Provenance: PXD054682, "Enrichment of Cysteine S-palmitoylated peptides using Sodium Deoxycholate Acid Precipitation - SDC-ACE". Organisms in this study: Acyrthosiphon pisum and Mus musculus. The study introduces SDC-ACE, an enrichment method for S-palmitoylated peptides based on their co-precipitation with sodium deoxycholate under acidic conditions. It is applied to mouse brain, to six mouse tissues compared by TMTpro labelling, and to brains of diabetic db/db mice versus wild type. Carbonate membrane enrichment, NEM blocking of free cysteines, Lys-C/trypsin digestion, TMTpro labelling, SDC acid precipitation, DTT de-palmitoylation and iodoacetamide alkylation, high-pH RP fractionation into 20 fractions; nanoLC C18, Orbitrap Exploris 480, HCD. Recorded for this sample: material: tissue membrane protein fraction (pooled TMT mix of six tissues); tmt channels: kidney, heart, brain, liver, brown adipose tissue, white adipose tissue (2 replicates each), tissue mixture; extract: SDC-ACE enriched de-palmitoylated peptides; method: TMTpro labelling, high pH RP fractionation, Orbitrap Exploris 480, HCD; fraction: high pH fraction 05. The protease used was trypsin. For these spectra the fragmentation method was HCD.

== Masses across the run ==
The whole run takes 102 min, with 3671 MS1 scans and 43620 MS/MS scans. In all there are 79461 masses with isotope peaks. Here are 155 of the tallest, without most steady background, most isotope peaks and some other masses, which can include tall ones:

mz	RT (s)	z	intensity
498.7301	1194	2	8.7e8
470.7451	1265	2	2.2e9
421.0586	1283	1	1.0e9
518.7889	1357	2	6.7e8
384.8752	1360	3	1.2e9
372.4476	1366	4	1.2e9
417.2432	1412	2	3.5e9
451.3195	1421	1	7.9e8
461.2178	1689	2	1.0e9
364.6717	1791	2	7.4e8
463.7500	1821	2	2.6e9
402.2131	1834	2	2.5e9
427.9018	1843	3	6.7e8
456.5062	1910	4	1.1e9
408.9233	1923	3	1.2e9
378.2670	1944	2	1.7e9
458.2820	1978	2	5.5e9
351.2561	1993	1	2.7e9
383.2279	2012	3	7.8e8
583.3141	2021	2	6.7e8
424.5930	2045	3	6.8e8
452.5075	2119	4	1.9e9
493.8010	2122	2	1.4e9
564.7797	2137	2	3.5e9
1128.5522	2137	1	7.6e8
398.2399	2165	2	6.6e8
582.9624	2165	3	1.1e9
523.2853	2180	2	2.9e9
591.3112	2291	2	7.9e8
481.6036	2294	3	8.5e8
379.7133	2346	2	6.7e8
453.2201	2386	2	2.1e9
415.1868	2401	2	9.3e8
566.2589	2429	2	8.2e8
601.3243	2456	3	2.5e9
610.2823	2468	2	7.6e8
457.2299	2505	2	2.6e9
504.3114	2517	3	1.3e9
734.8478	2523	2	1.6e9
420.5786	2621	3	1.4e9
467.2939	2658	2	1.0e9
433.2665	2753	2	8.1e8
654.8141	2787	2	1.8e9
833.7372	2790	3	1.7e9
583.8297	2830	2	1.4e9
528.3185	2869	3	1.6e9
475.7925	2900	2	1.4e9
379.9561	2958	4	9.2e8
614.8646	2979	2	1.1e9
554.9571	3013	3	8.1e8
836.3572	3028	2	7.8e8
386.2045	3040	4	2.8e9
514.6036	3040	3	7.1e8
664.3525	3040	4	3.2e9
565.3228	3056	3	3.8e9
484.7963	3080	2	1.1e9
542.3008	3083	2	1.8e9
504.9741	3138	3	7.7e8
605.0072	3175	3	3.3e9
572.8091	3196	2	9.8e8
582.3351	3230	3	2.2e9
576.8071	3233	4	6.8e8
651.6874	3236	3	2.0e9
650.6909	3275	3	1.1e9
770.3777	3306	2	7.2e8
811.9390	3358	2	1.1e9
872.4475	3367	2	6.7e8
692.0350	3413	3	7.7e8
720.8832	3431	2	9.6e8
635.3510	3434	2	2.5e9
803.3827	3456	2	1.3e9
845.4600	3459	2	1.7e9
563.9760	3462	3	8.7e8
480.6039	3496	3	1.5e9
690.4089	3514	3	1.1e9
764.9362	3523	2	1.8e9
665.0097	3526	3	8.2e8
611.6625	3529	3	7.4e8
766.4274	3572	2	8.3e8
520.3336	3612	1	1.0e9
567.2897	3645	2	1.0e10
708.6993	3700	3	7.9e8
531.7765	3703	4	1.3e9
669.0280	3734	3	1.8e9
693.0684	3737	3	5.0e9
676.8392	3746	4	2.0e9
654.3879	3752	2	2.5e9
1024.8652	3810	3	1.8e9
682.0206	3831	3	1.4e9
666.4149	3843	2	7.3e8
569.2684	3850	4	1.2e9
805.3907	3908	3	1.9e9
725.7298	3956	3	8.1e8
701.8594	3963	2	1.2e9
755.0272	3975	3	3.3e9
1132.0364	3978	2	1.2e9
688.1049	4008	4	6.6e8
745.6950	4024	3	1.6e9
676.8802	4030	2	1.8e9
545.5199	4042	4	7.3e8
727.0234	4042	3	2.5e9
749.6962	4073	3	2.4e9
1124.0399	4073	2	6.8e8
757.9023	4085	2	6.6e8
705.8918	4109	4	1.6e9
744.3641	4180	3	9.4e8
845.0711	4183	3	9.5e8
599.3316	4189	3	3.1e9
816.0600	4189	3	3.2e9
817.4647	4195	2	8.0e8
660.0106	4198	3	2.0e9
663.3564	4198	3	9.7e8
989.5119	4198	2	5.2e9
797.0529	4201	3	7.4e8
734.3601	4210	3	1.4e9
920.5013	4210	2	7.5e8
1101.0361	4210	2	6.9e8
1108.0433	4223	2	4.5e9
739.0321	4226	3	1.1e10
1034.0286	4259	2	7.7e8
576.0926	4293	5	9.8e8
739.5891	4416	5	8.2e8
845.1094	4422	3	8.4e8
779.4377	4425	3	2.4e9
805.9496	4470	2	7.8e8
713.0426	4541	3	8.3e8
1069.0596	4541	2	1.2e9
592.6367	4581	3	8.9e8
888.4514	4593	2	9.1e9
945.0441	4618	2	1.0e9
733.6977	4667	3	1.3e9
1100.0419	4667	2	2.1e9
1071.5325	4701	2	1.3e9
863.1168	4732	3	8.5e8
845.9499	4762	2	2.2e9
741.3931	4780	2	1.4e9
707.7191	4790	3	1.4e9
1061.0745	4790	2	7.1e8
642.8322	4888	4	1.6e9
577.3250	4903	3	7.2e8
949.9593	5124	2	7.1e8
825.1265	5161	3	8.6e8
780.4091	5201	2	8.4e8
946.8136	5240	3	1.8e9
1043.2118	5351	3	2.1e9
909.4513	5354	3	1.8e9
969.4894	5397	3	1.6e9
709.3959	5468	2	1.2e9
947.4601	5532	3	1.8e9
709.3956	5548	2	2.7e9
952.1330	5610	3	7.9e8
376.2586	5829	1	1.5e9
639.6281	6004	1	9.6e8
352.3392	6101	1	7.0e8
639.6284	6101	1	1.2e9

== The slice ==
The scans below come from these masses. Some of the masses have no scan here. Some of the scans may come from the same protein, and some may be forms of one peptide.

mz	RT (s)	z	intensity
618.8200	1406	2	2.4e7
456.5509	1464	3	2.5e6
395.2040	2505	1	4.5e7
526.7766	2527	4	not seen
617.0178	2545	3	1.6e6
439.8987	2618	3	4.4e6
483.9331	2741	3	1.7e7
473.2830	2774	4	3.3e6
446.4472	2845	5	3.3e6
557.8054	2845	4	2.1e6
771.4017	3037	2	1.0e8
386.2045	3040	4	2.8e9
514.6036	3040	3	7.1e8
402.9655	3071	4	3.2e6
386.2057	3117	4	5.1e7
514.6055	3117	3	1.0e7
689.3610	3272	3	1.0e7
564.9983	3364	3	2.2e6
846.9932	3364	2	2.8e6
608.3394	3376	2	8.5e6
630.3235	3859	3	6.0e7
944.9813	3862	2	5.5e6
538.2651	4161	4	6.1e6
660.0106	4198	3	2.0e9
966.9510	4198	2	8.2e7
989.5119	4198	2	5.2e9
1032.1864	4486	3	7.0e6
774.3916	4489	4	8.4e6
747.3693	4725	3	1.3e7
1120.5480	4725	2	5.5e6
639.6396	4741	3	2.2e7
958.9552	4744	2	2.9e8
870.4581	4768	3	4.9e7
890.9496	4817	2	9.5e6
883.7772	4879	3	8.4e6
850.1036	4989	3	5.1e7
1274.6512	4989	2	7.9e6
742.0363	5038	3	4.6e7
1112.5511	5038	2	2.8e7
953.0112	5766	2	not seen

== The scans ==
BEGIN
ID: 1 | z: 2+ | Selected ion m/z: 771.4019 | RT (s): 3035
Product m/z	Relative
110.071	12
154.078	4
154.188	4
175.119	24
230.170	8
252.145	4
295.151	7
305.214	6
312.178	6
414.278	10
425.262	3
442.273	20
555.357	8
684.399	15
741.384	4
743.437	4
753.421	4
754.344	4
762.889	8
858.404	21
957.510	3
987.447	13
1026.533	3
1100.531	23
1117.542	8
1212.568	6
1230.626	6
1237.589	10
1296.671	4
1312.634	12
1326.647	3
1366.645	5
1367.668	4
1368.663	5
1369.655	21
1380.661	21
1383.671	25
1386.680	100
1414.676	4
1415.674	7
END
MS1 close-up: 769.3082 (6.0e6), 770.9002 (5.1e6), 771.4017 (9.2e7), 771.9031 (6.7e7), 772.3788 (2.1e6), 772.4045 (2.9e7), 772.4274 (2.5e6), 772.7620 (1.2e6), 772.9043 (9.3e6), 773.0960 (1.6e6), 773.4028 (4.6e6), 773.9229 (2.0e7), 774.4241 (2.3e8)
Fragment matches: y1 +R (175.119); y2 +H (312.178); y3 +I (425.262); y6 +SWC[+57.0215] (858.404); y7 +E (987.447); y8 +L (1100.531); b1 +[+304.2071]-H (442.273); b2 +L (555.357); b3 +E (684.399); b5 +SW (957.510); b6 +C[+57.0215] (1117.542); b7 +I (1230.626); y2-NH3 (295.151); y5-NH3 (754.344); b4-H2O (753.421); a1 (414.278); precursor-NH3++ (762.889); immonium H (110.071); cleaved tag (305.214)
What it could be:
1. [+304.2071]-HLESWC[+57.0215]IHR (confident)

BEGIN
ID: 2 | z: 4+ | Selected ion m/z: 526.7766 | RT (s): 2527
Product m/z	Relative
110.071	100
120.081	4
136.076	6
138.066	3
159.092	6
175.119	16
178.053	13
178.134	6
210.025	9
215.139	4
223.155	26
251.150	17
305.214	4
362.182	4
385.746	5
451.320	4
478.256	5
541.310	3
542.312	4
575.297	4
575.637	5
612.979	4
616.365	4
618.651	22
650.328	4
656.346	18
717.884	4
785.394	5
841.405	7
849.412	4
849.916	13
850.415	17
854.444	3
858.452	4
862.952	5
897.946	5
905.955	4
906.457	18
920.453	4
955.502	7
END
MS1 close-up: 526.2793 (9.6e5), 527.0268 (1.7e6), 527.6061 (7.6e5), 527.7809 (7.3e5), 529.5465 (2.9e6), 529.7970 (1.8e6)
Fragment matches: y1 +R (175.119); y3++ +K[+304.2071]Y (385.746); y10++ (862.952); y10+++ (575.637); y11+++ +E (618.651); y12+++ +L (656.346); b2 +HL (251.150); y8-NH3++ (717.884); y10-NH3++ (854.444); b3-H2O (362.182); a2 (223.155); immonium H (110.071); immonium Y (136.076); immonium W (159.092); cleaved tag (305.214)
What it could be:
1. HLESWC[+57.0215]IHRDK[+304.2071]YR (possible)

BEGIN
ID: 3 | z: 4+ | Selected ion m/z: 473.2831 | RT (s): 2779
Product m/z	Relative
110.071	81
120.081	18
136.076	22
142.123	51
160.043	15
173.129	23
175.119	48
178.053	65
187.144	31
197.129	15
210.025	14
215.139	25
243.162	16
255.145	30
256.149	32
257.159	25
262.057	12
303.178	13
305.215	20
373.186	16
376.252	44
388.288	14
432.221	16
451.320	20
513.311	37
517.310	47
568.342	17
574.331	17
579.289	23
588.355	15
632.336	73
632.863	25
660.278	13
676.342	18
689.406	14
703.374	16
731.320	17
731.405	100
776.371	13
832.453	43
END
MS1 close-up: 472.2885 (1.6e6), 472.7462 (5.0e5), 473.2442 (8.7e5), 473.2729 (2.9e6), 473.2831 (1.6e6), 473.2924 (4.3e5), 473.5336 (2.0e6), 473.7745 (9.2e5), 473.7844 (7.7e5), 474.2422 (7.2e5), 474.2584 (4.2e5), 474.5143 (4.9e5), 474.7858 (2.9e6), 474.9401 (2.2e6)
Fragment matches: y1 +R (175.119); y2 +Q (303.178); y5 +SIA (574.331); y6 +E (703.374); y7++ +K[+304.2071] (568.342); y8++ +E (632.863); y9++ +L (689.406); b1 +[+304.2071]-A (376.252); b2 +H (513.311); b2++ (257.159); immonium H (110.071); cleaved tag (305.215)
What it could be:
1. [+304.2071]-AHLEK[+304.2071]ESIAQR (confident)

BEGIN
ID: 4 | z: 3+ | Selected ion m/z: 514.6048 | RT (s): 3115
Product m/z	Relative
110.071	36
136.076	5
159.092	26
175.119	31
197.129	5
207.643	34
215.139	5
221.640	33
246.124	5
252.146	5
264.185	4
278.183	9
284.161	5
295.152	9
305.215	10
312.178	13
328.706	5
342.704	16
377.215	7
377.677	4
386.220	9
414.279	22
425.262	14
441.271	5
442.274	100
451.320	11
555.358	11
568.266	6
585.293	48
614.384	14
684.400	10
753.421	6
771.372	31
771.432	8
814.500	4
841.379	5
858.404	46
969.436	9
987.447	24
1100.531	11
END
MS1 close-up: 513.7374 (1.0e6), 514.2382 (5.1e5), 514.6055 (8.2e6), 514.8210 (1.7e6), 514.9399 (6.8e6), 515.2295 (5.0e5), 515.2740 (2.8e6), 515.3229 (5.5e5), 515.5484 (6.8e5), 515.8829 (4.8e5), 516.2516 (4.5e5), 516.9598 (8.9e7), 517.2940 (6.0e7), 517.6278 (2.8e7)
Same neutral mass as scan 1, in a different charge state. Shared peaks include scan 1's b2, b3, y1, y2, y3, y6, y7 and y8.
Fragment matches: y1 +R (175.119); y2 +H (312.178); y3 +I (425.262); y4 +C[+57.0215] (585.293); y5 +W (771.372); y6 +S (858.404); y7 +E (987.447); y8 +L (1100.531); b1 +[+304.2071]-H (442.274); b1++ (221.640); b2 +L (555.358); b2++ (278.183); b3 +E (684.400); b3++ (342.704); b4 +S (771.432); b4++ (386.220); y2-NH3 (295.152); y4-NH3 (568.266); y5-NH3++ (377.677); y6-NH3 (841.379); y7-H2O (969.436); b4-H2O (753.421); b4-H2O++ (377.215); a1 (414.279); immonium H (110.071); immonium W (159.092); cleaved tag (305.215)
What it could be:
1. [+304.2071]-HLESWC[+57.0215]IHR (confident)

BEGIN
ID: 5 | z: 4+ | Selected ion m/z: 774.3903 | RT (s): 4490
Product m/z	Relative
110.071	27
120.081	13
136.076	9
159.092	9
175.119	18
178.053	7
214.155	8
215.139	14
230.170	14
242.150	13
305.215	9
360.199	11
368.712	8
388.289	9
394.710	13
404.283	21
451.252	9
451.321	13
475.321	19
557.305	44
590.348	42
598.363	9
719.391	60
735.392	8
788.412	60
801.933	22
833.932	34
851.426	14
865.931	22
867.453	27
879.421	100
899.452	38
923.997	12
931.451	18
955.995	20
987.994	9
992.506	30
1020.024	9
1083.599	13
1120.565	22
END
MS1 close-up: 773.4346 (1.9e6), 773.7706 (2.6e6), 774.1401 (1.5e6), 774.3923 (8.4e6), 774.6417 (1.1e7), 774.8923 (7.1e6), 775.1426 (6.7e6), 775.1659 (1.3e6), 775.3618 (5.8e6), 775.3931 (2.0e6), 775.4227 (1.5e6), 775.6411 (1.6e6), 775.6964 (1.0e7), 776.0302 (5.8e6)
Fragment matches: y1 +R (175.119); y5 (557.305); y10++ (735.392); y13++ +GGM[+15.9949] (865.931); y14++ +M (931.451); y15++ +I (987.994); b1 +[+304.2071]-V (404.283); b2 +A (475.321); b3 +D (590.348); b4 +E (719.391); b5 +C[+57.0215] (879.421); b6 +I (992.506); b7 +Q (1120.565); y13-CH4SO++ (833.932); y14-CH4SO++ (899.452); y15-CH4SO++ (955.995); a5 (851.426); internal IQ-CO (214.155); internal IQ (242.150); immonium F (120.081); cleaved tag (305.215)
What it could be:
1. [+304.2071]-VADEC[+57.0215]IQIMGGM[+15.9949]GFM[+15.9949]K[+304.2071]EPGVER (probable)

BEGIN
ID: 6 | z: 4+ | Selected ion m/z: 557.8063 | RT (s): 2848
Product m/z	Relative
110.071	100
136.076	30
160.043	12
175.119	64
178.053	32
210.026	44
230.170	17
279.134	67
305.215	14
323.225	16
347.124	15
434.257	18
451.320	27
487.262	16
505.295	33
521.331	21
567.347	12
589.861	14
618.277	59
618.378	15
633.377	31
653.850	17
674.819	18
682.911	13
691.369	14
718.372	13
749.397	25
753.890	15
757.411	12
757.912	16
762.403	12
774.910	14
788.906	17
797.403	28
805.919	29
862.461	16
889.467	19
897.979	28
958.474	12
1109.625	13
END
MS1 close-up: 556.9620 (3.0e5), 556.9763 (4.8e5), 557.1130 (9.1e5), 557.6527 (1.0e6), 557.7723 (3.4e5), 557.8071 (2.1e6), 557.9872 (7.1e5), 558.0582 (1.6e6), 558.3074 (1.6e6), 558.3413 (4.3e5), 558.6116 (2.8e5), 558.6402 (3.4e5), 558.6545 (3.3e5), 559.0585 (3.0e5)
Fragment matches: y1 +R (175.119); y13++ (762.403); y14++ +S (805.919); y15++ +L (862.461); y16++ +A (897.979); b1 +[+304.2071]-E (434.257); b2 +A (505.295); b3 +L (618.378); b12++ (788.906); y11-NH3++ (653.850); y12-NH3++ (718.372); y13-NH3++ (753.890); y14-NH3++ (797.403); y16-NH3++ (889.467); immonium H (110.071); cleaved tag (305.215)
What it could be:
1. [+304.2071]-EALSAEC[+57.0215]VRANAHALRR (probable)

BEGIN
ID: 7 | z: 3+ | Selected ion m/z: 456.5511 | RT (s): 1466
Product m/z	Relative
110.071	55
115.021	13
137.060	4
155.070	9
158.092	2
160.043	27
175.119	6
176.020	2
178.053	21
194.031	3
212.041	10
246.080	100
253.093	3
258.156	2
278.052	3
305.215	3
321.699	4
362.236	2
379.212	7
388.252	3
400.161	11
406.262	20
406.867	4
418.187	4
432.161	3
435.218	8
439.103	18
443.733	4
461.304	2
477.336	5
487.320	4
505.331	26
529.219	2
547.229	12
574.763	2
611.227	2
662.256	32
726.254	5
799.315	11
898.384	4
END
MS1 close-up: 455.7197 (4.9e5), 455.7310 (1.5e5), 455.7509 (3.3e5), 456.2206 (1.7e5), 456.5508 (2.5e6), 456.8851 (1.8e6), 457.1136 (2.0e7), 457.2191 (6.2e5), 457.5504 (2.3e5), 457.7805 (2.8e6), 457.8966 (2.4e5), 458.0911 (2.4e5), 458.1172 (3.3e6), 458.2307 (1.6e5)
Fragment matches: y1 +R (175.119); y4 +EC[+57.0215]M[+15.9949] (611.227); y5 +D (726.254); y6++ +H (432.161); b1 +[+304.2071]-T (406.262); b2 +V (505.331); b3++ +H (321.699); b4++ +D (379.212); b5++ +E (443.733); y1-NH3 (158.092); y2-CH4SO (258.156); y3-CH4SO (418.187); y4-CH4SO (547.229); y5-CH4SO (662.256); y6-CH4SO (799.315); y6-CH4SO++ (400.161); y7-CH4SO (898.384); b2-H2O (487.320); a2 (477.336); precursor-CH4SO+++ (435.218); immonium H (110.071); cleaved tag (305.215)
What it could be:
1. [+304.2071]-TVHDEC[+57.0215]M[+15.9949]R (confident)

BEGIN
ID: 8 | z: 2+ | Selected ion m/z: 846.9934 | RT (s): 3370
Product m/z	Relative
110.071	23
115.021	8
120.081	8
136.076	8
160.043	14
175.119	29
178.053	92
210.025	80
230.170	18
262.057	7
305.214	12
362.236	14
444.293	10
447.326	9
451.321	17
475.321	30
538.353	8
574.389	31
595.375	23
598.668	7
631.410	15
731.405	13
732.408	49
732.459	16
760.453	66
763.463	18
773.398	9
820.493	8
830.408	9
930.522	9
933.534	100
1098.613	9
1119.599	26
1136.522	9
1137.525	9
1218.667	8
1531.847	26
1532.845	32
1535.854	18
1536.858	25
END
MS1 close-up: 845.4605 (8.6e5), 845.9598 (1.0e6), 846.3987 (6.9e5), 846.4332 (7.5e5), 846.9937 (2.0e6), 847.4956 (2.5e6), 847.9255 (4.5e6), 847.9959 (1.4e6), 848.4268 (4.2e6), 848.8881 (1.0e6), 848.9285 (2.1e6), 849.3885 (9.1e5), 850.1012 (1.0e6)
Fragment matches: y1 +K[+304.2071] (451.321); y2 +S (538.353); y3 +G (595.375); y5 +PA (763.463); y6 +G (820.493); y7 +P[+15.9949] (933.534); y9 +GE (1119.599); y10 +V (1218.667); b1 +[+304.2071]-G (362.236); b2 +L (475.321); b3 +V (574.389); b4 +G (631.410); b5 +E (760.453); b7 +P[+15.9949]G (930.522); b9 +PA (1098.613); a2 (447.326); a5 (732.459); cleaved tag (305.214)
What it could be:
1. [+304.2071]-GLVGEP[+15.9949]GPAGSK[+304.2071] (probable)

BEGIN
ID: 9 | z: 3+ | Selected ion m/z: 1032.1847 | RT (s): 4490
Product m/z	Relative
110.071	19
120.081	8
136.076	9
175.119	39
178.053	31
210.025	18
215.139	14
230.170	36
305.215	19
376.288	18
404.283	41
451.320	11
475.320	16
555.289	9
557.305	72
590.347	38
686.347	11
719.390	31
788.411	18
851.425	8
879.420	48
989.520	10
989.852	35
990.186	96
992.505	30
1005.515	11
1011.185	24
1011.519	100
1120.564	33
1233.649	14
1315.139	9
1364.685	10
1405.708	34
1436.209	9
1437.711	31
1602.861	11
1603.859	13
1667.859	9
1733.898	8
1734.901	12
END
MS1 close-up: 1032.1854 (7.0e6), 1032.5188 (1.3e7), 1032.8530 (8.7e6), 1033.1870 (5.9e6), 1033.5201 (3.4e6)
Fragment matches: y1 +R (175.119); y5 (557.305); y6 +E (686.347); b1 +[+304.2071]-V (404.283); b2 +A (475.320); b3 +D (590.347); b4 +E (719.390); b5 +C[+57.0215] (879.420); b6 +I (992.505); b7 +Q (1120.564); b8 +I (1233.649); b9 +M (1364.685); a1 (376.288); a5 (851.425); immonium F (120.081); cleaved tag (305.215)
What it could be:
1. [+304.2071]-VADEC[+57.0215]IQIMGGM[+15.9949]GFM[+15.9949]K[+304.2071]EPGVER (possible)
2. [+304.2071]-VADEC[+57.0215]IQIM[+15.9949]GGM[+15.9949]GFMK[+304.2071]EPGVER (unlikely)
3. [+304.2071]-VADEC[+57.0215]IQIM[+15.9949]GGMGFM[+15.9949]K[+304.2071]EPGVER (unlikely)
Positional isomers that this scan does not fully resolve.

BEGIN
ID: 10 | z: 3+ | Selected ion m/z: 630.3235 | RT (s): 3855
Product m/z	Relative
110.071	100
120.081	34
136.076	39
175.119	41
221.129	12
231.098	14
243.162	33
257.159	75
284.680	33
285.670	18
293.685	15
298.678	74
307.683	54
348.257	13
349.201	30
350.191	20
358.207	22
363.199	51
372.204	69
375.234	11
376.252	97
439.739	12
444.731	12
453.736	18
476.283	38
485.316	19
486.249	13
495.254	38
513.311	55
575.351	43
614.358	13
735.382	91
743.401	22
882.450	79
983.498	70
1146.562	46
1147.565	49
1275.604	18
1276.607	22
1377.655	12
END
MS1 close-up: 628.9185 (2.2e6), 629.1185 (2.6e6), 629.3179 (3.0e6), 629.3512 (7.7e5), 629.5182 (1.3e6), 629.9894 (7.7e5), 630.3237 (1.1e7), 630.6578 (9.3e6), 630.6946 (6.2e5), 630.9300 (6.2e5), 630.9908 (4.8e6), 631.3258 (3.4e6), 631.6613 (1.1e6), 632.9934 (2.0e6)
Fragment matches: y1 +R (175.119); y3 +SL (375.234); y4 +T (476.283); y5 +V (575.351); y6 +C[+57.0215] (735.382); y7 +F (882.450); y8 +T (983.498); y9 +Y (1146.562); y10 +E (1275.604); b1 +[+304.2071]-A (376.252); b2 +H (513.311); b2++ (257.159); b3 +T (614.358); b3++ (307.683); b4 +E (743.401); b4++ (372.204); b5++ +Y (453.736); y3-NH3 (358.207); b3-H2O++ (298.678); b4-H2O++ (363.199); b5-H2O++ (444.731); b6-H2O++ (495.254); a1 (348.257); a2 (485.316); internal TE (231.098); immonium H (110.071); immonium F (120.081); immonium Y (136.076); y9 13C (1147.565); y10 13C (1276.607)
What it could be:
1. [+304.2071]-AHTEYTFC[+57.0215]VTSLR (confident)

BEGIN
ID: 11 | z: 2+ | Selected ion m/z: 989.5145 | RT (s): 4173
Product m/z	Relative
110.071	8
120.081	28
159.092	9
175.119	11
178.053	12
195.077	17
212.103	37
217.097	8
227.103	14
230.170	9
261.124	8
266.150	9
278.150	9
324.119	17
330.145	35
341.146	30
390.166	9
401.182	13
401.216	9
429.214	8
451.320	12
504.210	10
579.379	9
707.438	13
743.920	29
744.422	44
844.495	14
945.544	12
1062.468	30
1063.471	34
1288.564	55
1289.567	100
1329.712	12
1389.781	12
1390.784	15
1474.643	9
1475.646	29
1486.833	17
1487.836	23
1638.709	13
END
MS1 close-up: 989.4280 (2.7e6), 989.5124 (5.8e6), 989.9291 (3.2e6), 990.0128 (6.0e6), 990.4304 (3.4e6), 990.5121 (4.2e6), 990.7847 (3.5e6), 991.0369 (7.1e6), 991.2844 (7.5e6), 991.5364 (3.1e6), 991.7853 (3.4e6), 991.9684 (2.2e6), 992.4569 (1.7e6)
Fragment matches: y1 +K[+304.2071] (451.320); y2 +Q (579.379); y3 +Q (707.438); y4 +H (844.495); y5 +T (945.544); y9 (1389.781); y10 +P (1486.833); y10++ (743.920); b2 +[+42.0106]-AF (261.124); internal APP (266.150); internal PPAY (429.214); immonium H (110.071); immonium F (120.081); y10++ 13C (744.422); y9 13C (1390.784); y10 13C (1487.836)
What it could be:
1. [+42.0106]-AFC[+57.0215]APPAYLTHQQK[+304.2071] (confident)

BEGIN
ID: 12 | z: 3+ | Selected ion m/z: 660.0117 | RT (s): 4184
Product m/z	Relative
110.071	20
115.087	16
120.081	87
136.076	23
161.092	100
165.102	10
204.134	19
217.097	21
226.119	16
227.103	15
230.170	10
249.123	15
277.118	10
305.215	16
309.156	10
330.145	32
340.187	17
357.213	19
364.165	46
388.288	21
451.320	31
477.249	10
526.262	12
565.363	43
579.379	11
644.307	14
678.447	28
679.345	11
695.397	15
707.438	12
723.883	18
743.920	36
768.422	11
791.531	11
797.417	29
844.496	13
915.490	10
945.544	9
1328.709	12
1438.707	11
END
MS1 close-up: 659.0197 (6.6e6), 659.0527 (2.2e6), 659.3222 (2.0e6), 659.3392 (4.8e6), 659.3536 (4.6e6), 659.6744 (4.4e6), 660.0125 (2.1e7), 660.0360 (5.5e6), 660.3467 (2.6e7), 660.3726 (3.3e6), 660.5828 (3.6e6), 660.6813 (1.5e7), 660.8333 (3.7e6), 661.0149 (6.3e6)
Same neutral mass as scan 11, at another charge and at about the same time. The peaks in common include scan 11's y1, y2, y3, y4, y5 and y10++.
Fragment matches: y1 +K[+304.2071] (451.320); y2 +Q (579.379); y3 +Q (707.438); y4 +H (844.496); y5 +T (945.544); y9++ (695.397); y10++ +P (743.920); immonium H (110.071); immonium F (120.081); immonium Y (136.076); cleaved tag (305.215)
What it could be:
1. [+42.0106]-AFC[+57.0215]APPAYLTHQQK[+304.2071] (confident)

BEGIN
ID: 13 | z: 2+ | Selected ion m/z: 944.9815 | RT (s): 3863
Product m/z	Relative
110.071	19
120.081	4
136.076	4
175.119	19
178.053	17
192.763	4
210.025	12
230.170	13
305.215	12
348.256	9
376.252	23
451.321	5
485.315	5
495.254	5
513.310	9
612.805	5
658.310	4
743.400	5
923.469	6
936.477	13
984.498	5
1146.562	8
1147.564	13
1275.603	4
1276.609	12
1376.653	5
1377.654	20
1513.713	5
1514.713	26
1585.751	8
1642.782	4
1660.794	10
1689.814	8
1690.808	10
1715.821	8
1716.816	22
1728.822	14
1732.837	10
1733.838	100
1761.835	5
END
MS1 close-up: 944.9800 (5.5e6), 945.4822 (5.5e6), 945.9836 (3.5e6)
The same neutral mass as scan 10, in a different charge state and at about the same time. Shared peaks include that scan's b1, b2, b4, y1, y9 and y10.
Fragment matches: y1 +R (175.119); y9 (1146.562); y10 +E (1275.603); y11 +T (1376.653); y12 +H (1513.713); b1 +[+304.2071]-A (376.252); b2 +H (513.310); b4 +TE (743.400); b10 (1514.713); b6-H2O++ (495.254); a1 (348.256); a2 (485.315); immonium H (110.071); immonium F (120.081); immonium Y (136.076); cleaved tag (305.215)
What it could be:
1. [+304.2071]-AHTEYTFC[+57.0215]VTSLR (confident)

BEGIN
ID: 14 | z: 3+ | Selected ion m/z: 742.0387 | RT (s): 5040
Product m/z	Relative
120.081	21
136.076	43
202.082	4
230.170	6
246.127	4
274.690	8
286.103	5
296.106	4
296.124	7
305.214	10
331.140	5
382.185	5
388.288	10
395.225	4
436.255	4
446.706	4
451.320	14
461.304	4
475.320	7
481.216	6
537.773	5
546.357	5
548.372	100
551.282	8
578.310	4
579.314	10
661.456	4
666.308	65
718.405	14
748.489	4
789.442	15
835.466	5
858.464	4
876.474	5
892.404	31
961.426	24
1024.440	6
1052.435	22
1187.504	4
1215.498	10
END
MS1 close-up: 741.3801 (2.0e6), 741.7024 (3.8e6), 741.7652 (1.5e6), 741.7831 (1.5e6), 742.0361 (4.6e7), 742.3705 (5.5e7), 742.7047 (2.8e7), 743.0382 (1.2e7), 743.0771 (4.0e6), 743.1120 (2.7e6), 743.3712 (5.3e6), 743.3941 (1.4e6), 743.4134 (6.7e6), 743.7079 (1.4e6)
Fragment matches: y1 +K[+304.2071] (451.320); y2 +P (548.372); y2++ (274.690); y3 +L (661.456); y4 +S (748.489); b1 +[+304.2071]-M (436.255); b2 +D (551.282); b3 +D (666.308); b5 +PE (892.404); b6 +C[+57.0215] (1052.435); b7 +Y (1215.498); a6 (1024.440); a7 (1187.504); internal NS (202.082); immonium F (120.081); immonium Y (136.076); cleaved tag (305.214)
What it could be:
1. [+304.2071]-MDDPEC[+57.0215]YFNSLPK[+304.2071] (confident)

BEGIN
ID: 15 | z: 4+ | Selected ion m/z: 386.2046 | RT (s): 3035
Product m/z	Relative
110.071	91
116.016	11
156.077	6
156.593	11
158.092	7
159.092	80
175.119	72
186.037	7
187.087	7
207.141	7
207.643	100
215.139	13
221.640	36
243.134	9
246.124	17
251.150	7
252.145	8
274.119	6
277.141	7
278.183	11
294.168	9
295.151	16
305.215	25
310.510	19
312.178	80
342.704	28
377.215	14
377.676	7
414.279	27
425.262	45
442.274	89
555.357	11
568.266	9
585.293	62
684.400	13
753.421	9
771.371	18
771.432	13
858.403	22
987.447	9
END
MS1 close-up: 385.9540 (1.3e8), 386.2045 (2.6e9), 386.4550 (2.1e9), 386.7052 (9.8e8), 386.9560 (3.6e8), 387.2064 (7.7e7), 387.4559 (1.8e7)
Same neutral mass as scan 1, at another charge and at about the same time. Shared peaks include scan 1's b1, b2, b3, y1, y2, y3, y6 and y7.
Fragment matches: y1 +R (175.119); y2 +H (312.178); y2++ (156.593); y3 +I (425.262); y4 +C[+57.0215] (585.293); y5 +W (771.371); y6 +S (858.403); y7 +E (987.447); b1 +[+304.2071]-H (442.274); b1++ (221.640); b2 +L (555.357); b2++ (278.183); b3 +E (684.400); b3++ (342.704); b4 +S (771.432); y1-NH3 (158.092); y2-H2O (294.168); y2-NH3 (295.151); y4-NH3 (568.266); y5-NH3++ (377.676); b4-H2O (753.421); b4-H2O++ (377.215); a1 (414.279); internal LE-CO (215.139); internal LE (243.134); internal SW-CO (246.124); internal IH (251.150); internal SW (274.119); immonium H (110.071); immonium W (159.092); cleaved tag (305.215)
What it could be:
1. [+304.2071]-HLESWC[+57.0215]IHR (confident)

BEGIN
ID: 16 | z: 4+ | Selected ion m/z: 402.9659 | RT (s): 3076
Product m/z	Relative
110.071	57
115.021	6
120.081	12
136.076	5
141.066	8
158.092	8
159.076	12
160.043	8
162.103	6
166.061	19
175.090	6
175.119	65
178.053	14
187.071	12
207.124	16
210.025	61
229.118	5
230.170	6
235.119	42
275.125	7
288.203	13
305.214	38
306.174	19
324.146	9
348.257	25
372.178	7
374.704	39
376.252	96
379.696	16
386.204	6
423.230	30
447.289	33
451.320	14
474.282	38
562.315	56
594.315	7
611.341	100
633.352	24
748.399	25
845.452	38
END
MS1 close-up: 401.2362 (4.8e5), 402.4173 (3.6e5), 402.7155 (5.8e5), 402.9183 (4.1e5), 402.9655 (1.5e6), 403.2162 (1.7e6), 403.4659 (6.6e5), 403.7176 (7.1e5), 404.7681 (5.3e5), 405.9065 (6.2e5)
Fragment matches: y1 +R (175.119); y2 +I (288.203); y3 +W (474.282); y4 +H (611.341); y4++ (306.174); y5 +H (748.399); y5++ (374.704); y6 +P (845.452); y6++ (423.230); b1 +[+304.2071]-A (376.252); b2 +A (447.289); b3 +D (562.315); b4 +A (633.352); y1-NH3 (158.092); y4-NH3 (594.315); a1 (348.257); internal AD-CO (159.076); internal AD (187.071); internal PH-CO (207.124); internal PH (235.119); internal HH (275.125); internal HW (324.146); internal PHH (372.178); immonium H (110.071); cleaved tag (305.214)
What it could be:
1. [+304.2071]-AADAMPHHWIR (confident)

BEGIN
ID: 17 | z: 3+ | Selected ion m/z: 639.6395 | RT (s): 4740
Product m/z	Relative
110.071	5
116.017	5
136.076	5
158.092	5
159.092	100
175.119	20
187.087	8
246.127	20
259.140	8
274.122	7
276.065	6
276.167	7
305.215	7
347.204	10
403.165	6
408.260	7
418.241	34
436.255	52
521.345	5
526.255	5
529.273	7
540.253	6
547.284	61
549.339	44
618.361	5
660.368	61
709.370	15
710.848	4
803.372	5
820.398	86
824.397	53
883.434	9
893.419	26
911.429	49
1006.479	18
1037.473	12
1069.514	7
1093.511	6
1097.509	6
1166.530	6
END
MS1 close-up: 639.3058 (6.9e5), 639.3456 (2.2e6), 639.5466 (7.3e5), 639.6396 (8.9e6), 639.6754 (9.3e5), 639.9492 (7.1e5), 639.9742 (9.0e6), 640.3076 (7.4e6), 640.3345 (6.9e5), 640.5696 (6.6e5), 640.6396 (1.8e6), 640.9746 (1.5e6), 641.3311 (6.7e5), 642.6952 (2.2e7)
Fragment matches: y1 +R (175.119); y2 +T (276.167); y3 +A (347.204); y4 +A (418.241); y5 +E (547.284); y6 +I (660.368); y7 +C[+57.0215] (820.398); y8 +W (1006.479); y9 +S (1093.511); b1 +[+304.2071]-M (436.255); b2 +L (549.339); b3 +C[+57.0215] (709.370); b4 +D (824.397); b5 +S (911.429); b6 +W (1097.509); y1-NH3 (158.092); y2-NH3 (259.140); y5-H2O (529.273); y7-NH3 (803.372); b5-H2O (893.419); a1 (408.260); a2 (521.345); a5 (883.434); a6 (1069.514); internal LC[+57.0215]-CO (246.127); internal LC[+57.0215] (274.122); internal C[+57.0215]D (276.065); internal C[+57.0215]IE (403.165); immonium W (159.092); cleaved tag (305.215)
What it could be:
1. [+304.2071]-MLC[+57.0215]DSWC[+57.0215]IEAATR (confident)

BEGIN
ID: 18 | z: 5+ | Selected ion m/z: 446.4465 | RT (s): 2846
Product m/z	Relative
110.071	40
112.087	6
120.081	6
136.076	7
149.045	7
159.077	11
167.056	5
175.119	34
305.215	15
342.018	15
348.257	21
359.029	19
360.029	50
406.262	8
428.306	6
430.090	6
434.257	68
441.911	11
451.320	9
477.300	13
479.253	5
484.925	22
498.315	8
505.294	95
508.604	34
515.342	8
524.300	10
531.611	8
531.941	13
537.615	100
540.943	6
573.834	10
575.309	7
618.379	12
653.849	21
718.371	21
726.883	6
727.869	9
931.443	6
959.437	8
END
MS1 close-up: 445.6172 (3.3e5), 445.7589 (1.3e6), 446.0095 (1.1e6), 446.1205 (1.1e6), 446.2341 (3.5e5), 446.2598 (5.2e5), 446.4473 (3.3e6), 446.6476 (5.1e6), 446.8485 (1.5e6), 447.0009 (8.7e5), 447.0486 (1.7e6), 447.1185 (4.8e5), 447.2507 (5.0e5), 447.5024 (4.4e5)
The same neutral mass as scan 6, at another charge and at about the same time. The peaks in common include that scan's b1, b2, b3 and y1.
Fragment matches: y1 +R (175.119); y4 +ALR (515.342); y11+++ (441.911); y12++ +E (726.883); y12+++ (484.925); y13+++ +A (508.604); y14+++ +S (537.615); y15+++ +L (575.309); b1 +[+304.2071]-E (434.257); b2 +A (505.294); b3 +L (618.379); y4-NH3 (498.315); y9-NH3++ (524.300); y10-NH3++ (573.834); y11-NH3++ (653.849); y12-NH3++ (718.371); a1 (406.262); a2 (477.300); internal SA (159.077); immonium H (110.071); immonium R-NH3 (112.087); cleaved tag (305.215)
What it could be:
1. [+304.2071]-EALSAEC[+57.0215]VRANAHALRR (confident)

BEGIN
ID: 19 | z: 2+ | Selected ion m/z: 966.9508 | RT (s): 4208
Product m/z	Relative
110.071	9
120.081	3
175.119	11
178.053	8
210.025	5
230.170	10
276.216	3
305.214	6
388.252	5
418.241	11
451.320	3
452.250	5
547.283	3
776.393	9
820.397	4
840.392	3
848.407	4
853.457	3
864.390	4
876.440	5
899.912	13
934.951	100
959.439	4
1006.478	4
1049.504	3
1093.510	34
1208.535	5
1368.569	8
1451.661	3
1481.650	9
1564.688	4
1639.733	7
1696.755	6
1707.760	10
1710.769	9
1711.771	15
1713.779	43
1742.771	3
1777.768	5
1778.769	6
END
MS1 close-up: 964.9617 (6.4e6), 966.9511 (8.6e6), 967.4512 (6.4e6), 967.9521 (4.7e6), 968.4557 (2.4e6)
Against scan 17, this peptide measures about 15.99 Da heavier. Shared peaks include scan 17's y1, y4, y5, y7, y8 and y9. Shifted by that mass: scan 17's b1 to 452.250, b4 to 840.392.
Fragment matches: y1 +R (175.119); y4 +AAT (418.241); y5 +E (547.283); y7 +C[+57.0215]I (820.397); y8 +W (1006.478); y9 +S (1093.510); y10 +D (1208.535); y11 +C[+57.0215] (1368.569); y12 +L (1481.650); b1 +[+304.2071]-M[+15.9949] (452.250); b4 +LC[+57.0215]D (840.392); b4-CH4SO (776.393); b6-CH4SO (1049.504); b9-CH4SO (1451.661); b11-H2O (1639.733); precursor-CH4SO++ (934.951); cleaved tag (305.214)
What it could be:
1. [+304.2071]-M[+15.9949]LC[+57.0215]DSWC[+57.0215]IEAATR (confident)

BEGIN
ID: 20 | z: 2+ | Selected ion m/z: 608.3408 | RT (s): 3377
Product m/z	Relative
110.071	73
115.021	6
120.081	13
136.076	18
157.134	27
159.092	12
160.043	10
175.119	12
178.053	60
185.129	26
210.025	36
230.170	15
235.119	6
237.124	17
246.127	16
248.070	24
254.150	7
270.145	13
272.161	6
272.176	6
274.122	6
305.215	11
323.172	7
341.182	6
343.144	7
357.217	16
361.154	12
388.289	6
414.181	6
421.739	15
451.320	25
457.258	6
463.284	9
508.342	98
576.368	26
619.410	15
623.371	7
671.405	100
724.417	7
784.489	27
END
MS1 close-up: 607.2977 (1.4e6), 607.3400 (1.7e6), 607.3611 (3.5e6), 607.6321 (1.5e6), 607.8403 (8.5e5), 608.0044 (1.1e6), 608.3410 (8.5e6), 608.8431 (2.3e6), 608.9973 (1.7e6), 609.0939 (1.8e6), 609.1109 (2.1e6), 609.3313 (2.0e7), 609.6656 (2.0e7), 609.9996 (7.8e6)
Fragment matches: y1 +K[+304.2071] (451.320); y2 +G (508.342); y3 +Y (671.405); y4 +L (784.489); b2 +AL (185.129); b3 +S (272.161); b3-H2O (254.150); b4-H2O (414.181); a2 (157.134); internal C[+57.0215]L-CO (246.127); internal SC[+57.0215] (248.070); internal C[+57.0215]L (274.122); internal LSC[+57.0215]-H2O (343.144); internal LSC[+57.0215] (361.154); immonium Y (136.076); cleaved tag (305.215)
What it could be:
1. ALSC[+57.0215]LYGK[+304.2071] (confident)

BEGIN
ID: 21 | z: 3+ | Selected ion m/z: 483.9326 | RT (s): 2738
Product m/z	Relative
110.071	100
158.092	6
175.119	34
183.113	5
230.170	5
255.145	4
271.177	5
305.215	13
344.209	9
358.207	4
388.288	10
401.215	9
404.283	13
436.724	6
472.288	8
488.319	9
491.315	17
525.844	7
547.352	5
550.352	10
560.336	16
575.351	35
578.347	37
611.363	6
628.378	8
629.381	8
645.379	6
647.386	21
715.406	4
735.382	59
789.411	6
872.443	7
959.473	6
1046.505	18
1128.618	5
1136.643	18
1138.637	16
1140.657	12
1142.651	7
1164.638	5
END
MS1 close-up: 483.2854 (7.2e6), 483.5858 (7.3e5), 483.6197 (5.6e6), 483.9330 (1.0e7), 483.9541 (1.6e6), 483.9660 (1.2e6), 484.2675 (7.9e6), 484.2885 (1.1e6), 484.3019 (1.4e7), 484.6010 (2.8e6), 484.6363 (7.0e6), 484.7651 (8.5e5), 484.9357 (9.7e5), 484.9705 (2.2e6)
Fragment matches: y1 +R (175.119); y4 +SLL (488.319); y5 +S (575.351); y6 +C[+57.0215] (735.382); y7 +H (872.443); y7++ (436.724); y8 +S (959.473); y9 +S (1046.505); b1 +[+304.2071]-V (404.283); b2 +S (491.315); b3 +S (578.347); b4 +H (715.406); b4++ (358.207); y1-NH3 (158.092); y2-NH3 (271.177); b3-H2O (560.336); a3 (550.352); immonium H (110.071); cleaved tag (305.215)
What it could be:
1. [+304.2071]-VSSHC[+57.0215]SSLLR (confident)

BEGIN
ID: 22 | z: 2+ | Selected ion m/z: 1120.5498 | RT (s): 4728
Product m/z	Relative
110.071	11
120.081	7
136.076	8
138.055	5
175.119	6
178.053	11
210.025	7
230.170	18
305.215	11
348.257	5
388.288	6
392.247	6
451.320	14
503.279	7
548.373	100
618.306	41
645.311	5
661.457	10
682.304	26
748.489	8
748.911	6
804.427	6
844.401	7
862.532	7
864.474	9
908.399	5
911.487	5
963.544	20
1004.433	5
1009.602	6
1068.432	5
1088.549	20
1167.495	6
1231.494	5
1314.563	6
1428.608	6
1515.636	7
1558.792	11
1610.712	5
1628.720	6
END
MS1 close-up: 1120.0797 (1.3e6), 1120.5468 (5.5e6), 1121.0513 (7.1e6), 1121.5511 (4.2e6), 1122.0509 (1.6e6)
Compared with scan 14, this peptide measures about 15.99 Da heavier. Shared peaks include scan 14's y1, y2, y3 and y4. Shifted by that mass: that scan's b3 to 682.304, b5 to 908.399, b6 to 1068.432, b7 to 1231.494.
Fragment matches: y1 +K[+304.2071] (451.320); y2 +P (548.373); y3 +L (661.457); y4 +S (748.489); y5 +N (862.532); y6 +F (1009.602); y10 (1558.792); b3 +[+304.2071]-M[+15.9949]DD (682.304); b5 +PE (908.399); b6 +C[+57.0215] (1068.432); b7 +Y (1231.494); b2-CH4SO (503.279); b3-CH4SO (618.306); b5-CH4SO (844.401); b6-CH4SO (1004.433); b7-CH4SO (1167.495); b8-CH4SO (1314.563); b9-CH4SO (1428.608); b10-CH4SO (1515.636); b11-CH4SO (1628.720); precursor-CH4SO++ (1088.549); immonium F (120.081); immonium Y (136.076); cleaved tag (305.215)
What it could be:
1. [+304.2071]-M[+15.9949]DDPEC[+57.0215]YFNSLPK[+304.2071] (confident)

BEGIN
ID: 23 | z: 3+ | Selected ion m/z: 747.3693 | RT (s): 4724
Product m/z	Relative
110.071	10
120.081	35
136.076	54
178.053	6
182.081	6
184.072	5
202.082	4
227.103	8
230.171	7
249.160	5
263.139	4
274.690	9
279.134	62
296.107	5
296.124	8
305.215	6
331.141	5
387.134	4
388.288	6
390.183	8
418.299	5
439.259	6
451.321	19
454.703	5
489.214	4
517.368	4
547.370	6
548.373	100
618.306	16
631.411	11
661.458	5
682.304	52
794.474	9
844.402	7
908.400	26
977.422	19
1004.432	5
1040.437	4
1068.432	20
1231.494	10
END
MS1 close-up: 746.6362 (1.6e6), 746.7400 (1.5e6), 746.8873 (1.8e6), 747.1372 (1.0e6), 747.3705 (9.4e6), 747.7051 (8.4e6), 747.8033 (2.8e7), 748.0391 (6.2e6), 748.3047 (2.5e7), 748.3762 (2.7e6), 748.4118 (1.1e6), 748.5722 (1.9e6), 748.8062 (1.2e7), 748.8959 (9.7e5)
The same neutral mass as scan 22, in a different charge state and at about the same time. Recurring here: scan 22's b3, b5, b6, b7, y1, y2 and y3.
Fragment matches: y1 +K[+304.2071] (451.321); y2 +P (548.373); y2++ (274.690); y3 +L (661.458); b3 +[+304.2071]-M[+15.9949]DD (682.304); b5 +PE (908.400); b6 +C[+57.0215] (1068.432); b7 +Y (1231.494); b3-CH4SO (618.306); b5-CH4SO (844.402); b6-CH4SO (1004.432); a6 (1040.437); internal NS-H2O (184.072); internal NS (202.082); internal PE (227.103); internal PEC[+57.0215] (387.134); immonium F (120.081); immonium Y (136.076); cleaved tag (305.215)
What it could be:
1. [+304.2071]-M[+15.9949]DDPEC[+57.0215]YFNSLPK[+304.2071] (confident)

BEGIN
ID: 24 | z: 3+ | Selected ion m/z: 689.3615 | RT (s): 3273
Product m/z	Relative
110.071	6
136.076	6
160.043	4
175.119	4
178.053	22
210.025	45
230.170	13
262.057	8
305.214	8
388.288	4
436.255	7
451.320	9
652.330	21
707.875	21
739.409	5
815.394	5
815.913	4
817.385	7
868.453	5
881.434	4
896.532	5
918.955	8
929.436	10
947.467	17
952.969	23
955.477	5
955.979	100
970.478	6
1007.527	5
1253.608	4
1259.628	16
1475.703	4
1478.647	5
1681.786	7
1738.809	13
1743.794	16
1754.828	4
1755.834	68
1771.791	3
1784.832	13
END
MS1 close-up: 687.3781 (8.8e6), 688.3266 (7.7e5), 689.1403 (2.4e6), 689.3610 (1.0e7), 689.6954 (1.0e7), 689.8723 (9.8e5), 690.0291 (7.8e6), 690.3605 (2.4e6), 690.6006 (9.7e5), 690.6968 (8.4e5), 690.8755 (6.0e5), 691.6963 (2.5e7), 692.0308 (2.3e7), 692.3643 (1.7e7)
Fragment matches: y1 +K[+304.2071] (451.320); y3 +C[+57.0215]Q (739.409); y4 +E (868.453); y8++ (707.875); y10++ +TD (815.913); b1 +[+304.2071]-M (436.255); b3 +TD (652.330); b4 +Y (815.394); b5 +N (929.436); y5-NH3 (1007.527); immonium Y (136.076); cleaved tag (305.214)
What it could be:
1. [+304.2071]-MTDYNIREC[+57.0215]QK[+304.2071] (confident)

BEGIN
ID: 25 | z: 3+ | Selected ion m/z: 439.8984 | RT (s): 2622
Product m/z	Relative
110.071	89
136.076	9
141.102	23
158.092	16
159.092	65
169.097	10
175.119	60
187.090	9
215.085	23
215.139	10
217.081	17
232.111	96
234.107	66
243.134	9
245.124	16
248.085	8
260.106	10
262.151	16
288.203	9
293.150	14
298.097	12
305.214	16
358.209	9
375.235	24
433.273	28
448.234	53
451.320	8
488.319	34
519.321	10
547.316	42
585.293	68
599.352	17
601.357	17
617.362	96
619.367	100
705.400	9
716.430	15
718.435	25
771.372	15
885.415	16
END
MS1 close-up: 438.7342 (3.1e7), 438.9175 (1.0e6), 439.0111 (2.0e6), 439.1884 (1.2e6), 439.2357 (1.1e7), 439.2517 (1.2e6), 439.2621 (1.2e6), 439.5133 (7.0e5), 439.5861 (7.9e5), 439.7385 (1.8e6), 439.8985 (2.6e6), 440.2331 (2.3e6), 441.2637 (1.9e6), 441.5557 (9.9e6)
Fragment matches: y1 +R (175.119); y2 +L (288.203); y3 +C[+57.0215] (448.234); y4 +H (585.293); y4++ (293.150); y5 +W (771.372); y6 +N (885.415); b1 +[+304.2071]-Q (433.273); b2 +N (547.316); y1-NH3 (158.092); a2 (519.321); a3 (705.400); internal HC[+57.0215] (298.097); immonium H (110.071); immonium W (159.092); cleaved tag (305.214)
What it could be:
1. [+304.2071]-QNWHC[+57.0215]LR (confident)

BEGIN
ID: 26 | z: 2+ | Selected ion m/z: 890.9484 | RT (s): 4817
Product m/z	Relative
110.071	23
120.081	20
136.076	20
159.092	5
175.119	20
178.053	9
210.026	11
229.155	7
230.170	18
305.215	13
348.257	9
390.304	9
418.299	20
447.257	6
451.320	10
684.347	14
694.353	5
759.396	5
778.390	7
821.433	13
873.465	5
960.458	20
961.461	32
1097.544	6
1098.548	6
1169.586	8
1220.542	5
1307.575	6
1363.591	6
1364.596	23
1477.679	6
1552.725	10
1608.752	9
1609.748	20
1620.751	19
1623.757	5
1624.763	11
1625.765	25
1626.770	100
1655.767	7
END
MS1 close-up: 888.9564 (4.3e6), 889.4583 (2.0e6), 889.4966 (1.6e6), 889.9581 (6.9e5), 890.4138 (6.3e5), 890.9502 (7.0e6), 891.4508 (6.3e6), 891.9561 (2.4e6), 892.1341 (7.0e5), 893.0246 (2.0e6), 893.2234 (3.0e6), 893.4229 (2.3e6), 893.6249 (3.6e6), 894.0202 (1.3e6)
Fragment matches: y1 +R (175.119); y5 (684.347); y7 +FE (960.458); y12 (1363.591); b1 +[+304.2071]-L (418.299); b6 (821.433); b8 +FE (1097.544); a1 (390.304); immonium F (120.081); immonium Y (136.076); cleaved tag (305.215); b8 13C (1098.548)
What it could be:
1. [+304.2071]-LGSGSDFEAYFQR (probable)

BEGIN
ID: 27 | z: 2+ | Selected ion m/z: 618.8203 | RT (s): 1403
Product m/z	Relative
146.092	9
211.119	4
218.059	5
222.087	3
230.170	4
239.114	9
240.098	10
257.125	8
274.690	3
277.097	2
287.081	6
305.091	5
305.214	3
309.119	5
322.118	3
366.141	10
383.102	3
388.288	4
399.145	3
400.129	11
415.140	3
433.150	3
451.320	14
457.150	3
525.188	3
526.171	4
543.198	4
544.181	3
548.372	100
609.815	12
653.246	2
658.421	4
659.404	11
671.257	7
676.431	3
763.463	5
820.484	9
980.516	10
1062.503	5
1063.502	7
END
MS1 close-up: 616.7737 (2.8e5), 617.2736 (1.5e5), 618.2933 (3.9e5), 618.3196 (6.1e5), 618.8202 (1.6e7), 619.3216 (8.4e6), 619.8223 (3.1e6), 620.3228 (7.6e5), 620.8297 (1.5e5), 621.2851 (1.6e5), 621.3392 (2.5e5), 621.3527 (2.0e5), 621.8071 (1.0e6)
Fragment matches: y1 +K[+304.2071] (451.320); y2 +P (548.372); y3 +Q (676.431); y4 +S (763.463); y5 +G (820.484); y6 +C[+57.0215] (980.516); b2 +QQ (257.125); y3-H2O (658.421); y3-NH3 (659.404); b2-H2O (239.114); b2-NH3 (240.098); b3-H2O (399.145); b3-NH3 (400.129); b4-NH3 (457.150); b5-H2O (543.198); b5-NH3 (544.181); b6-H2O (671.257); precursor-H2O++ (609.815); internal C[+57.0215]G (218.059); internal C[+57.0215]GS-H2O (287.081); internal C[+57.0215]GS (305.091); internal QC[+57.0215]GS (433.150); cleaved tag (305.214)
What it could be:
1. QQC[+57.0215]GSQPK[+304.2071] (confident)

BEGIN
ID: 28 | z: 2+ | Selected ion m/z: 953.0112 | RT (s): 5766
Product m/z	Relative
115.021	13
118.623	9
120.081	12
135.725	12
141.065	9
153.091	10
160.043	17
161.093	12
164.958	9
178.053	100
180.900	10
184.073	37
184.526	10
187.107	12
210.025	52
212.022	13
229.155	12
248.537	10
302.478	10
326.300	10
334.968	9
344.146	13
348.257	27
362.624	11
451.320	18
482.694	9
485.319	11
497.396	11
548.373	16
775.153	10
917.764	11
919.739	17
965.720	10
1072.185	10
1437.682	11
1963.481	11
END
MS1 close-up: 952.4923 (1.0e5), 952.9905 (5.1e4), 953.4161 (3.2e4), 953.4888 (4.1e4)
Fragment matches: no ion series assigned
What it could be: not identified

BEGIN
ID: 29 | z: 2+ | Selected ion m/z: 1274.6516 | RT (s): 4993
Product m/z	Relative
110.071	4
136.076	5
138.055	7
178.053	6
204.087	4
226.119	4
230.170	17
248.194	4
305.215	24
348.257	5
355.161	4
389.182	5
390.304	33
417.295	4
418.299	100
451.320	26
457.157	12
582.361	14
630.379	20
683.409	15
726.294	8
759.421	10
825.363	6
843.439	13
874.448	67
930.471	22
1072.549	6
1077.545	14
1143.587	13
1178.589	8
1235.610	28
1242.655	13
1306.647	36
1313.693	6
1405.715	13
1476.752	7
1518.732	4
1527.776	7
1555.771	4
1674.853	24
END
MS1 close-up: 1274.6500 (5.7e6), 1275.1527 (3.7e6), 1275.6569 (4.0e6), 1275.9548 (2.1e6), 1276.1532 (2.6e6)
Fragment matches: y1 +K[+304.2071] (451.320); y2 +M (582.361); y3 +T (683.409); y4 +C[+57.0215] (843.439); y5 +S (930.471); y6 +F (1077.545); y7 +T (1178.589); y8 +G (1235.610); y9 +A (1306.647); y10 +V (1405.715); y11 +A (1476.752); y13 +PT (1674.853); b1 +[+304.2071]-L (418.299); b3 +PD (630.379); b4 +E (759.421); b5 +D (874.448); b7 +PT (1072.549); b8 +A (1143.587); b9 +V (1242.655); b10 +A (1313.693); a1 (390.304); internal PDED (457.157); cleaved tag (305.215)
What it could be:
1. [+304.2071]-LPDEDPTAVAGTFSC[+57.0215]TMK[+304.2071] (confident)

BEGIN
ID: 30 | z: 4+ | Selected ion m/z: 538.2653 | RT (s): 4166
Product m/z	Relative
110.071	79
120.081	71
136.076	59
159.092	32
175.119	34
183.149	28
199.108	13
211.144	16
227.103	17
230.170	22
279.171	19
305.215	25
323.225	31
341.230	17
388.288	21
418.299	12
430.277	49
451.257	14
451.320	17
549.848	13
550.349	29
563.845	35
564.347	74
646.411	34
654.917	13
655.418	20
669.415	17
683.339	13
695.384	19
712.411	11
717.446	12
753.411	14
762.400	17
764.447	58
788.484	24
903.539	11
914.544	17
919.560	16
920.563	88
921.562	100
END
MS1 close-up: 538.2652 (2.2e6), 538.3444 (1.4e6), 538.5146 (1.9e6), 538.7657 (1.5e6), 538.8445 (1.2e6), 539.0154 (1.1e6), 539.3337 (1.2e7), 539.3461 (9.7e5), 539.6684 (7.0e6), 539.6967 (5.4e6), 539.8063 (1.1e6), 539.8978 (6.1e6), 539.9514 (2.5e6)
Fragment matches: y1 +K[+304.2071] (451.320); y4 +PSE (764.447); y5++ +H (451.257); y8++ +DYW (683.339); immonium H (110.071); immonium Y (136.076); immonium W (159.092); cleaved tag (305.215)
What it could be:
1. VPEWC[+57.0215]LDYWHPSEK[+304.2071] (likely)

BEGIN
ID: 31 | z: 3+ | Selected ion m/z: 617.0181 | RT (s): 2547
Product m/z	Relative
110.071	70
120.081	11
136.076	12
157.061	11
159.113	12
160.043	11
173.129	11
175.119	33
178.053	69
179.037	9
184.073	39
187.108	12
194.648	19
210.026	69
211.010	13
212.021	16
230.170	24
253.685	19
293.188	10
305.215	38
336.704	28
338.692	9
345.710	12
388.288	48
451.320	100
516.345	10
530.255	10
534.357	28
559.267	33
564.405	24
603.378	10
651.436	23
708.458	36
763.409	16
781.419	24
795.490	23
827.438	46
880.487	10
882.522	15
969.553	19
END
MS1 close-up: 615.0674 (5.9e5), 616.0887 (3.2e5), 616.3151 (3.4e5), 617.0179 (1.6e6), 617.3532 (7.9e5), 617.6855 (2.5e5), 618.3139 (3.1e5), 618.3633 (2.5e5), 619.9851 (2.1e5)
Fragment matches: y1 +K[+304.2071] (451.320); y2 +I (564.405); y3 +S (651.436); y4 +G (708.458); y5 +S (795.490); y6 +S (882.522); y7 +S (969.553); b2 +K[+304.2071]T (534.357); b4 +C[+57.0215]S (781.419); b5 +V (880.487); b2-H2O (516.345); b3-H2O++ (338.692); b4-H2O (763.409); cleaved tag (305.215)
What it could be:
1. K[+304.2071]TC[+57.0215]SVSSSGSIK[+304.2071] (likely)
2. [+304.2071]-KTC[+57.0215]SVSSSGSIK[+304.2071] (unlikely)
Positional isomers that this scan does not fully resolve.

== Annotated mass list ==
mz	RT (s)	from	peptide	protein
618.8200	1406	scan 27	QQC[+57.0215]GSQPK[+304.2071]	Dgke
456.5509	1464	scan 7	[+304.2071]-TVHDEC[+57.0215]M[+15.9949]R	Dgke
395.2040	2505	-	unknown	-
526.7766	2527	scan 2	HLESWC[+57.0215]IHRDK[+304.2071]YR (uncertain)	Ndufb9, if the peptide is right
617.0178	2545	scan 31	K[+304.2071]TC[+57.0215]SVSSSGSIK[+304.2071] (site uncertain)	Elfn2
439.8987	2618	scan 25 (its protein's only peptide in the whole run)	[+304.2071]-QNWHC[+57.0215]LR	Ppp4r1 (rests on one peptide)
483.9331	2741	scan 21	[+304.2071]-VSSHC[+57.0215]SSLLR	Astn2
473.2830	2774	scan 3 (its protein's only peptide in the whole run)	[+304.2071]-AHLEK[+304.2071]ESIAQR	Alg5 (rests on one peptide)
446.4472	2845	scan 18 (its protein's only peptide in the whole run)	[+304.2071]-EALSAEC[+57.0215]VRANAHALRR	Yars2 (rests on one peptide)
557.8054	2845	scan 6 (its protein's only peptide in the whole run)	[+304.2071]-EALSAEC[+57.0215]VRANAHALRR	Yars2 (rests on one peptide)
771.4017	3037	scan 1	[+304.2071]-HLESWC[+57.0215]IHR	Ndufb9
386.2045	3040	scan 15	[+304.2071]-HLESWC[+57.0215]IHR	Ndufb9
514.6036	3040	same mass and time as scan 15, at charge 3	[+304.2071]-HLESWC[+57.0215]IHR	Ndufb9
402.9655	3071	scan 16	[+304.2071]-AADAMPHHWIR	Dgke
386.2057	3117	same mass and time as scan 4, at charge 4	[+304.2071]-HLESWC[+57.0215]IHR	Ndufb9
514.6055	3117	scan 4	[+304.2071]-HLESWC[+57.0215]IHR	Ndufb9
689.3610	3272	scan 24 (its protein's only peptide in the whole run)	[+304.2071]-MTDYNIREC[+57.0215]QK[+304.2071]	Kl (rests on one peptide)
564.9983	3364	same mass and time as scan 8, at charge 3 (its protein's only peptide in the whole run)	[+304.2071]-GLVGEP[+15.9949]GPAGSK[+304.2071]	Col1a2 (rests on one peptide)
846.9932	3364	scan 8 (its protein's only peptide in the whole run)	[+304.2071]-GLVGEP[+15.9949]GPAGSK[+304.2071]	Col1a2 (rests on one peptide)
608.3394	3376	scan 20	ALSC[+57.0215]LYGK[+304.2071]	Kyat3
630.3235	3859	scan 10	[+304.2071]-AHTEYTFC[+57.0215]VTSLR	Elfn2
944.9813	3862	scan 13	[+304.2071]-AHTEYTFC[+57.0215]VTSLR	Elfn2
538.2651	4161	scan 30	VPEWC[+57.0215]LDYWHPSEK[+304.2071] (uncertain)	Ndufb9, if the peptide is right
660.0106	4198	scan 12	[+42.0106]-AFC[+57.0215]APPAYLTHQQK[+304.2071]	Ndufb9
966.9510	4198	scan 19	[+304.2071]-M[+15.9949]LC[+57.0215]DSWC[+57.0215]IEAATR	Acadvl
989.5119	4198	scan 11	[+42.0106]-AFC[+57.0215]APPAYLTHQQK[+304.2071]	Ndufb9
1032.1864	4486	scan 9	[+304.2071]-VADEC[+57.0215]IQIMGGM[+15.9949]GFM[+15.9949]K[+304.2071]EPGVER (site uncertain)	Acadvl
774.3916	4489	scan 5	[+304.2071]-VADEC[+57.0215]IQIMGGM[+15.9949]GFM[+15.9949]K[+304.2071]EPGVER	Acadvl
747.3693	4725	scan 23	[+304.2071]-M[+15.9949]DDPEC[+57.0215]YFNSLPK[+304.2071]	Kyat3
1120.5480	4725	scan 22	[+304.2071]-M[+15.9949]DDPEC[+57.0215]YFNSLPK[+304.2071]	Kyat3
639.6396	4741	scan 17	[+304.2071]-MLC[+57.0215]DSWC[+57.0215]IEAATR	Acadvl
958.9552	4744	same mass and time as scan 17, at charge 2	[+304.2071]-MLC[+57.0215]DSWC[+57.0215]IEAATR	Acadvl
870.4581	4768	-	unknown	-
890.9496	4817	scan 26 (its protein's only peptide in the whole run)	[+304.2071]-LGSGSDFEAYFQR	Naalad2 (rests on one peptide)
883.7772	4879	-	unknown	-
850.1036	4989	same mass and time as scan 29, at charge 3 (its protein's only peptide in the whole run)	[+304.2071]-LPDEDPTAVAGTFSC[+57.0215]TMK[+304.2071]	Copg2 (rests on one peptide)
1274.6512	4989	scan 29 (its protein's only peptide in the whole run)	[+304.2071]-LPDEDPTAVAGTFSC[+57.0215]TMK[+304.2071]	Copg2 (rests on one peptide)
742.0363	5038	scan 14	[+304.2071]-MDDPEC[+57.0215]YFNSLPK[+304.2071]	Kyat3
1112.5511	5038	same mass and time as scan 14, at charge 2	[+304.2071]-MDDPEC[+57.0215]YFNSLPK[+304.2071]	Kyat3
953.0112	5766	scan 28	unknown	-

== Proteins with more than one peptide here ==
- Scans 1, 4, 11, 12 and 15: 2 peptides of NADH dehydrogenase [ubiquinone] 1 beta subcomplex subunit 9 (Ndufb9, Q9CQJ8). These scans cover residues 2-15 and 26-34 of its 179 residues. Scans 2 and 30 may belong here too.
- Scans 5, 9, 17 and 19: 2 peptides of Very long-chain specific acyl-CoA dehydrogenase, mitochondrial (Acadvl, P50544). These scans cover residues 430-451 and 602-614 of its 656 residues.
- Scans 7, 16 and 27: 3 peptides of Diacylglycerol kinase epsilon (Dgke, Q9R1C6). These scans cover residues 116-126, 140-147 and 159-166 of its 564 residues.
- Scans 10, 13 and 31: 2 peptides of Protein phosphatase 1 regulatory subunit 29 (Elfn2, Q68FM6). These scans cover residues 353-365 and 630-641 of its 823 residues.
- Scans 14, 20, 22 and 23: 2 peptides of Kynurenine--oxoglutarate transaminase 3 (Kyat3, Q71RI9). These scans cover residues 110-117 and 333-345 of its 455 residues.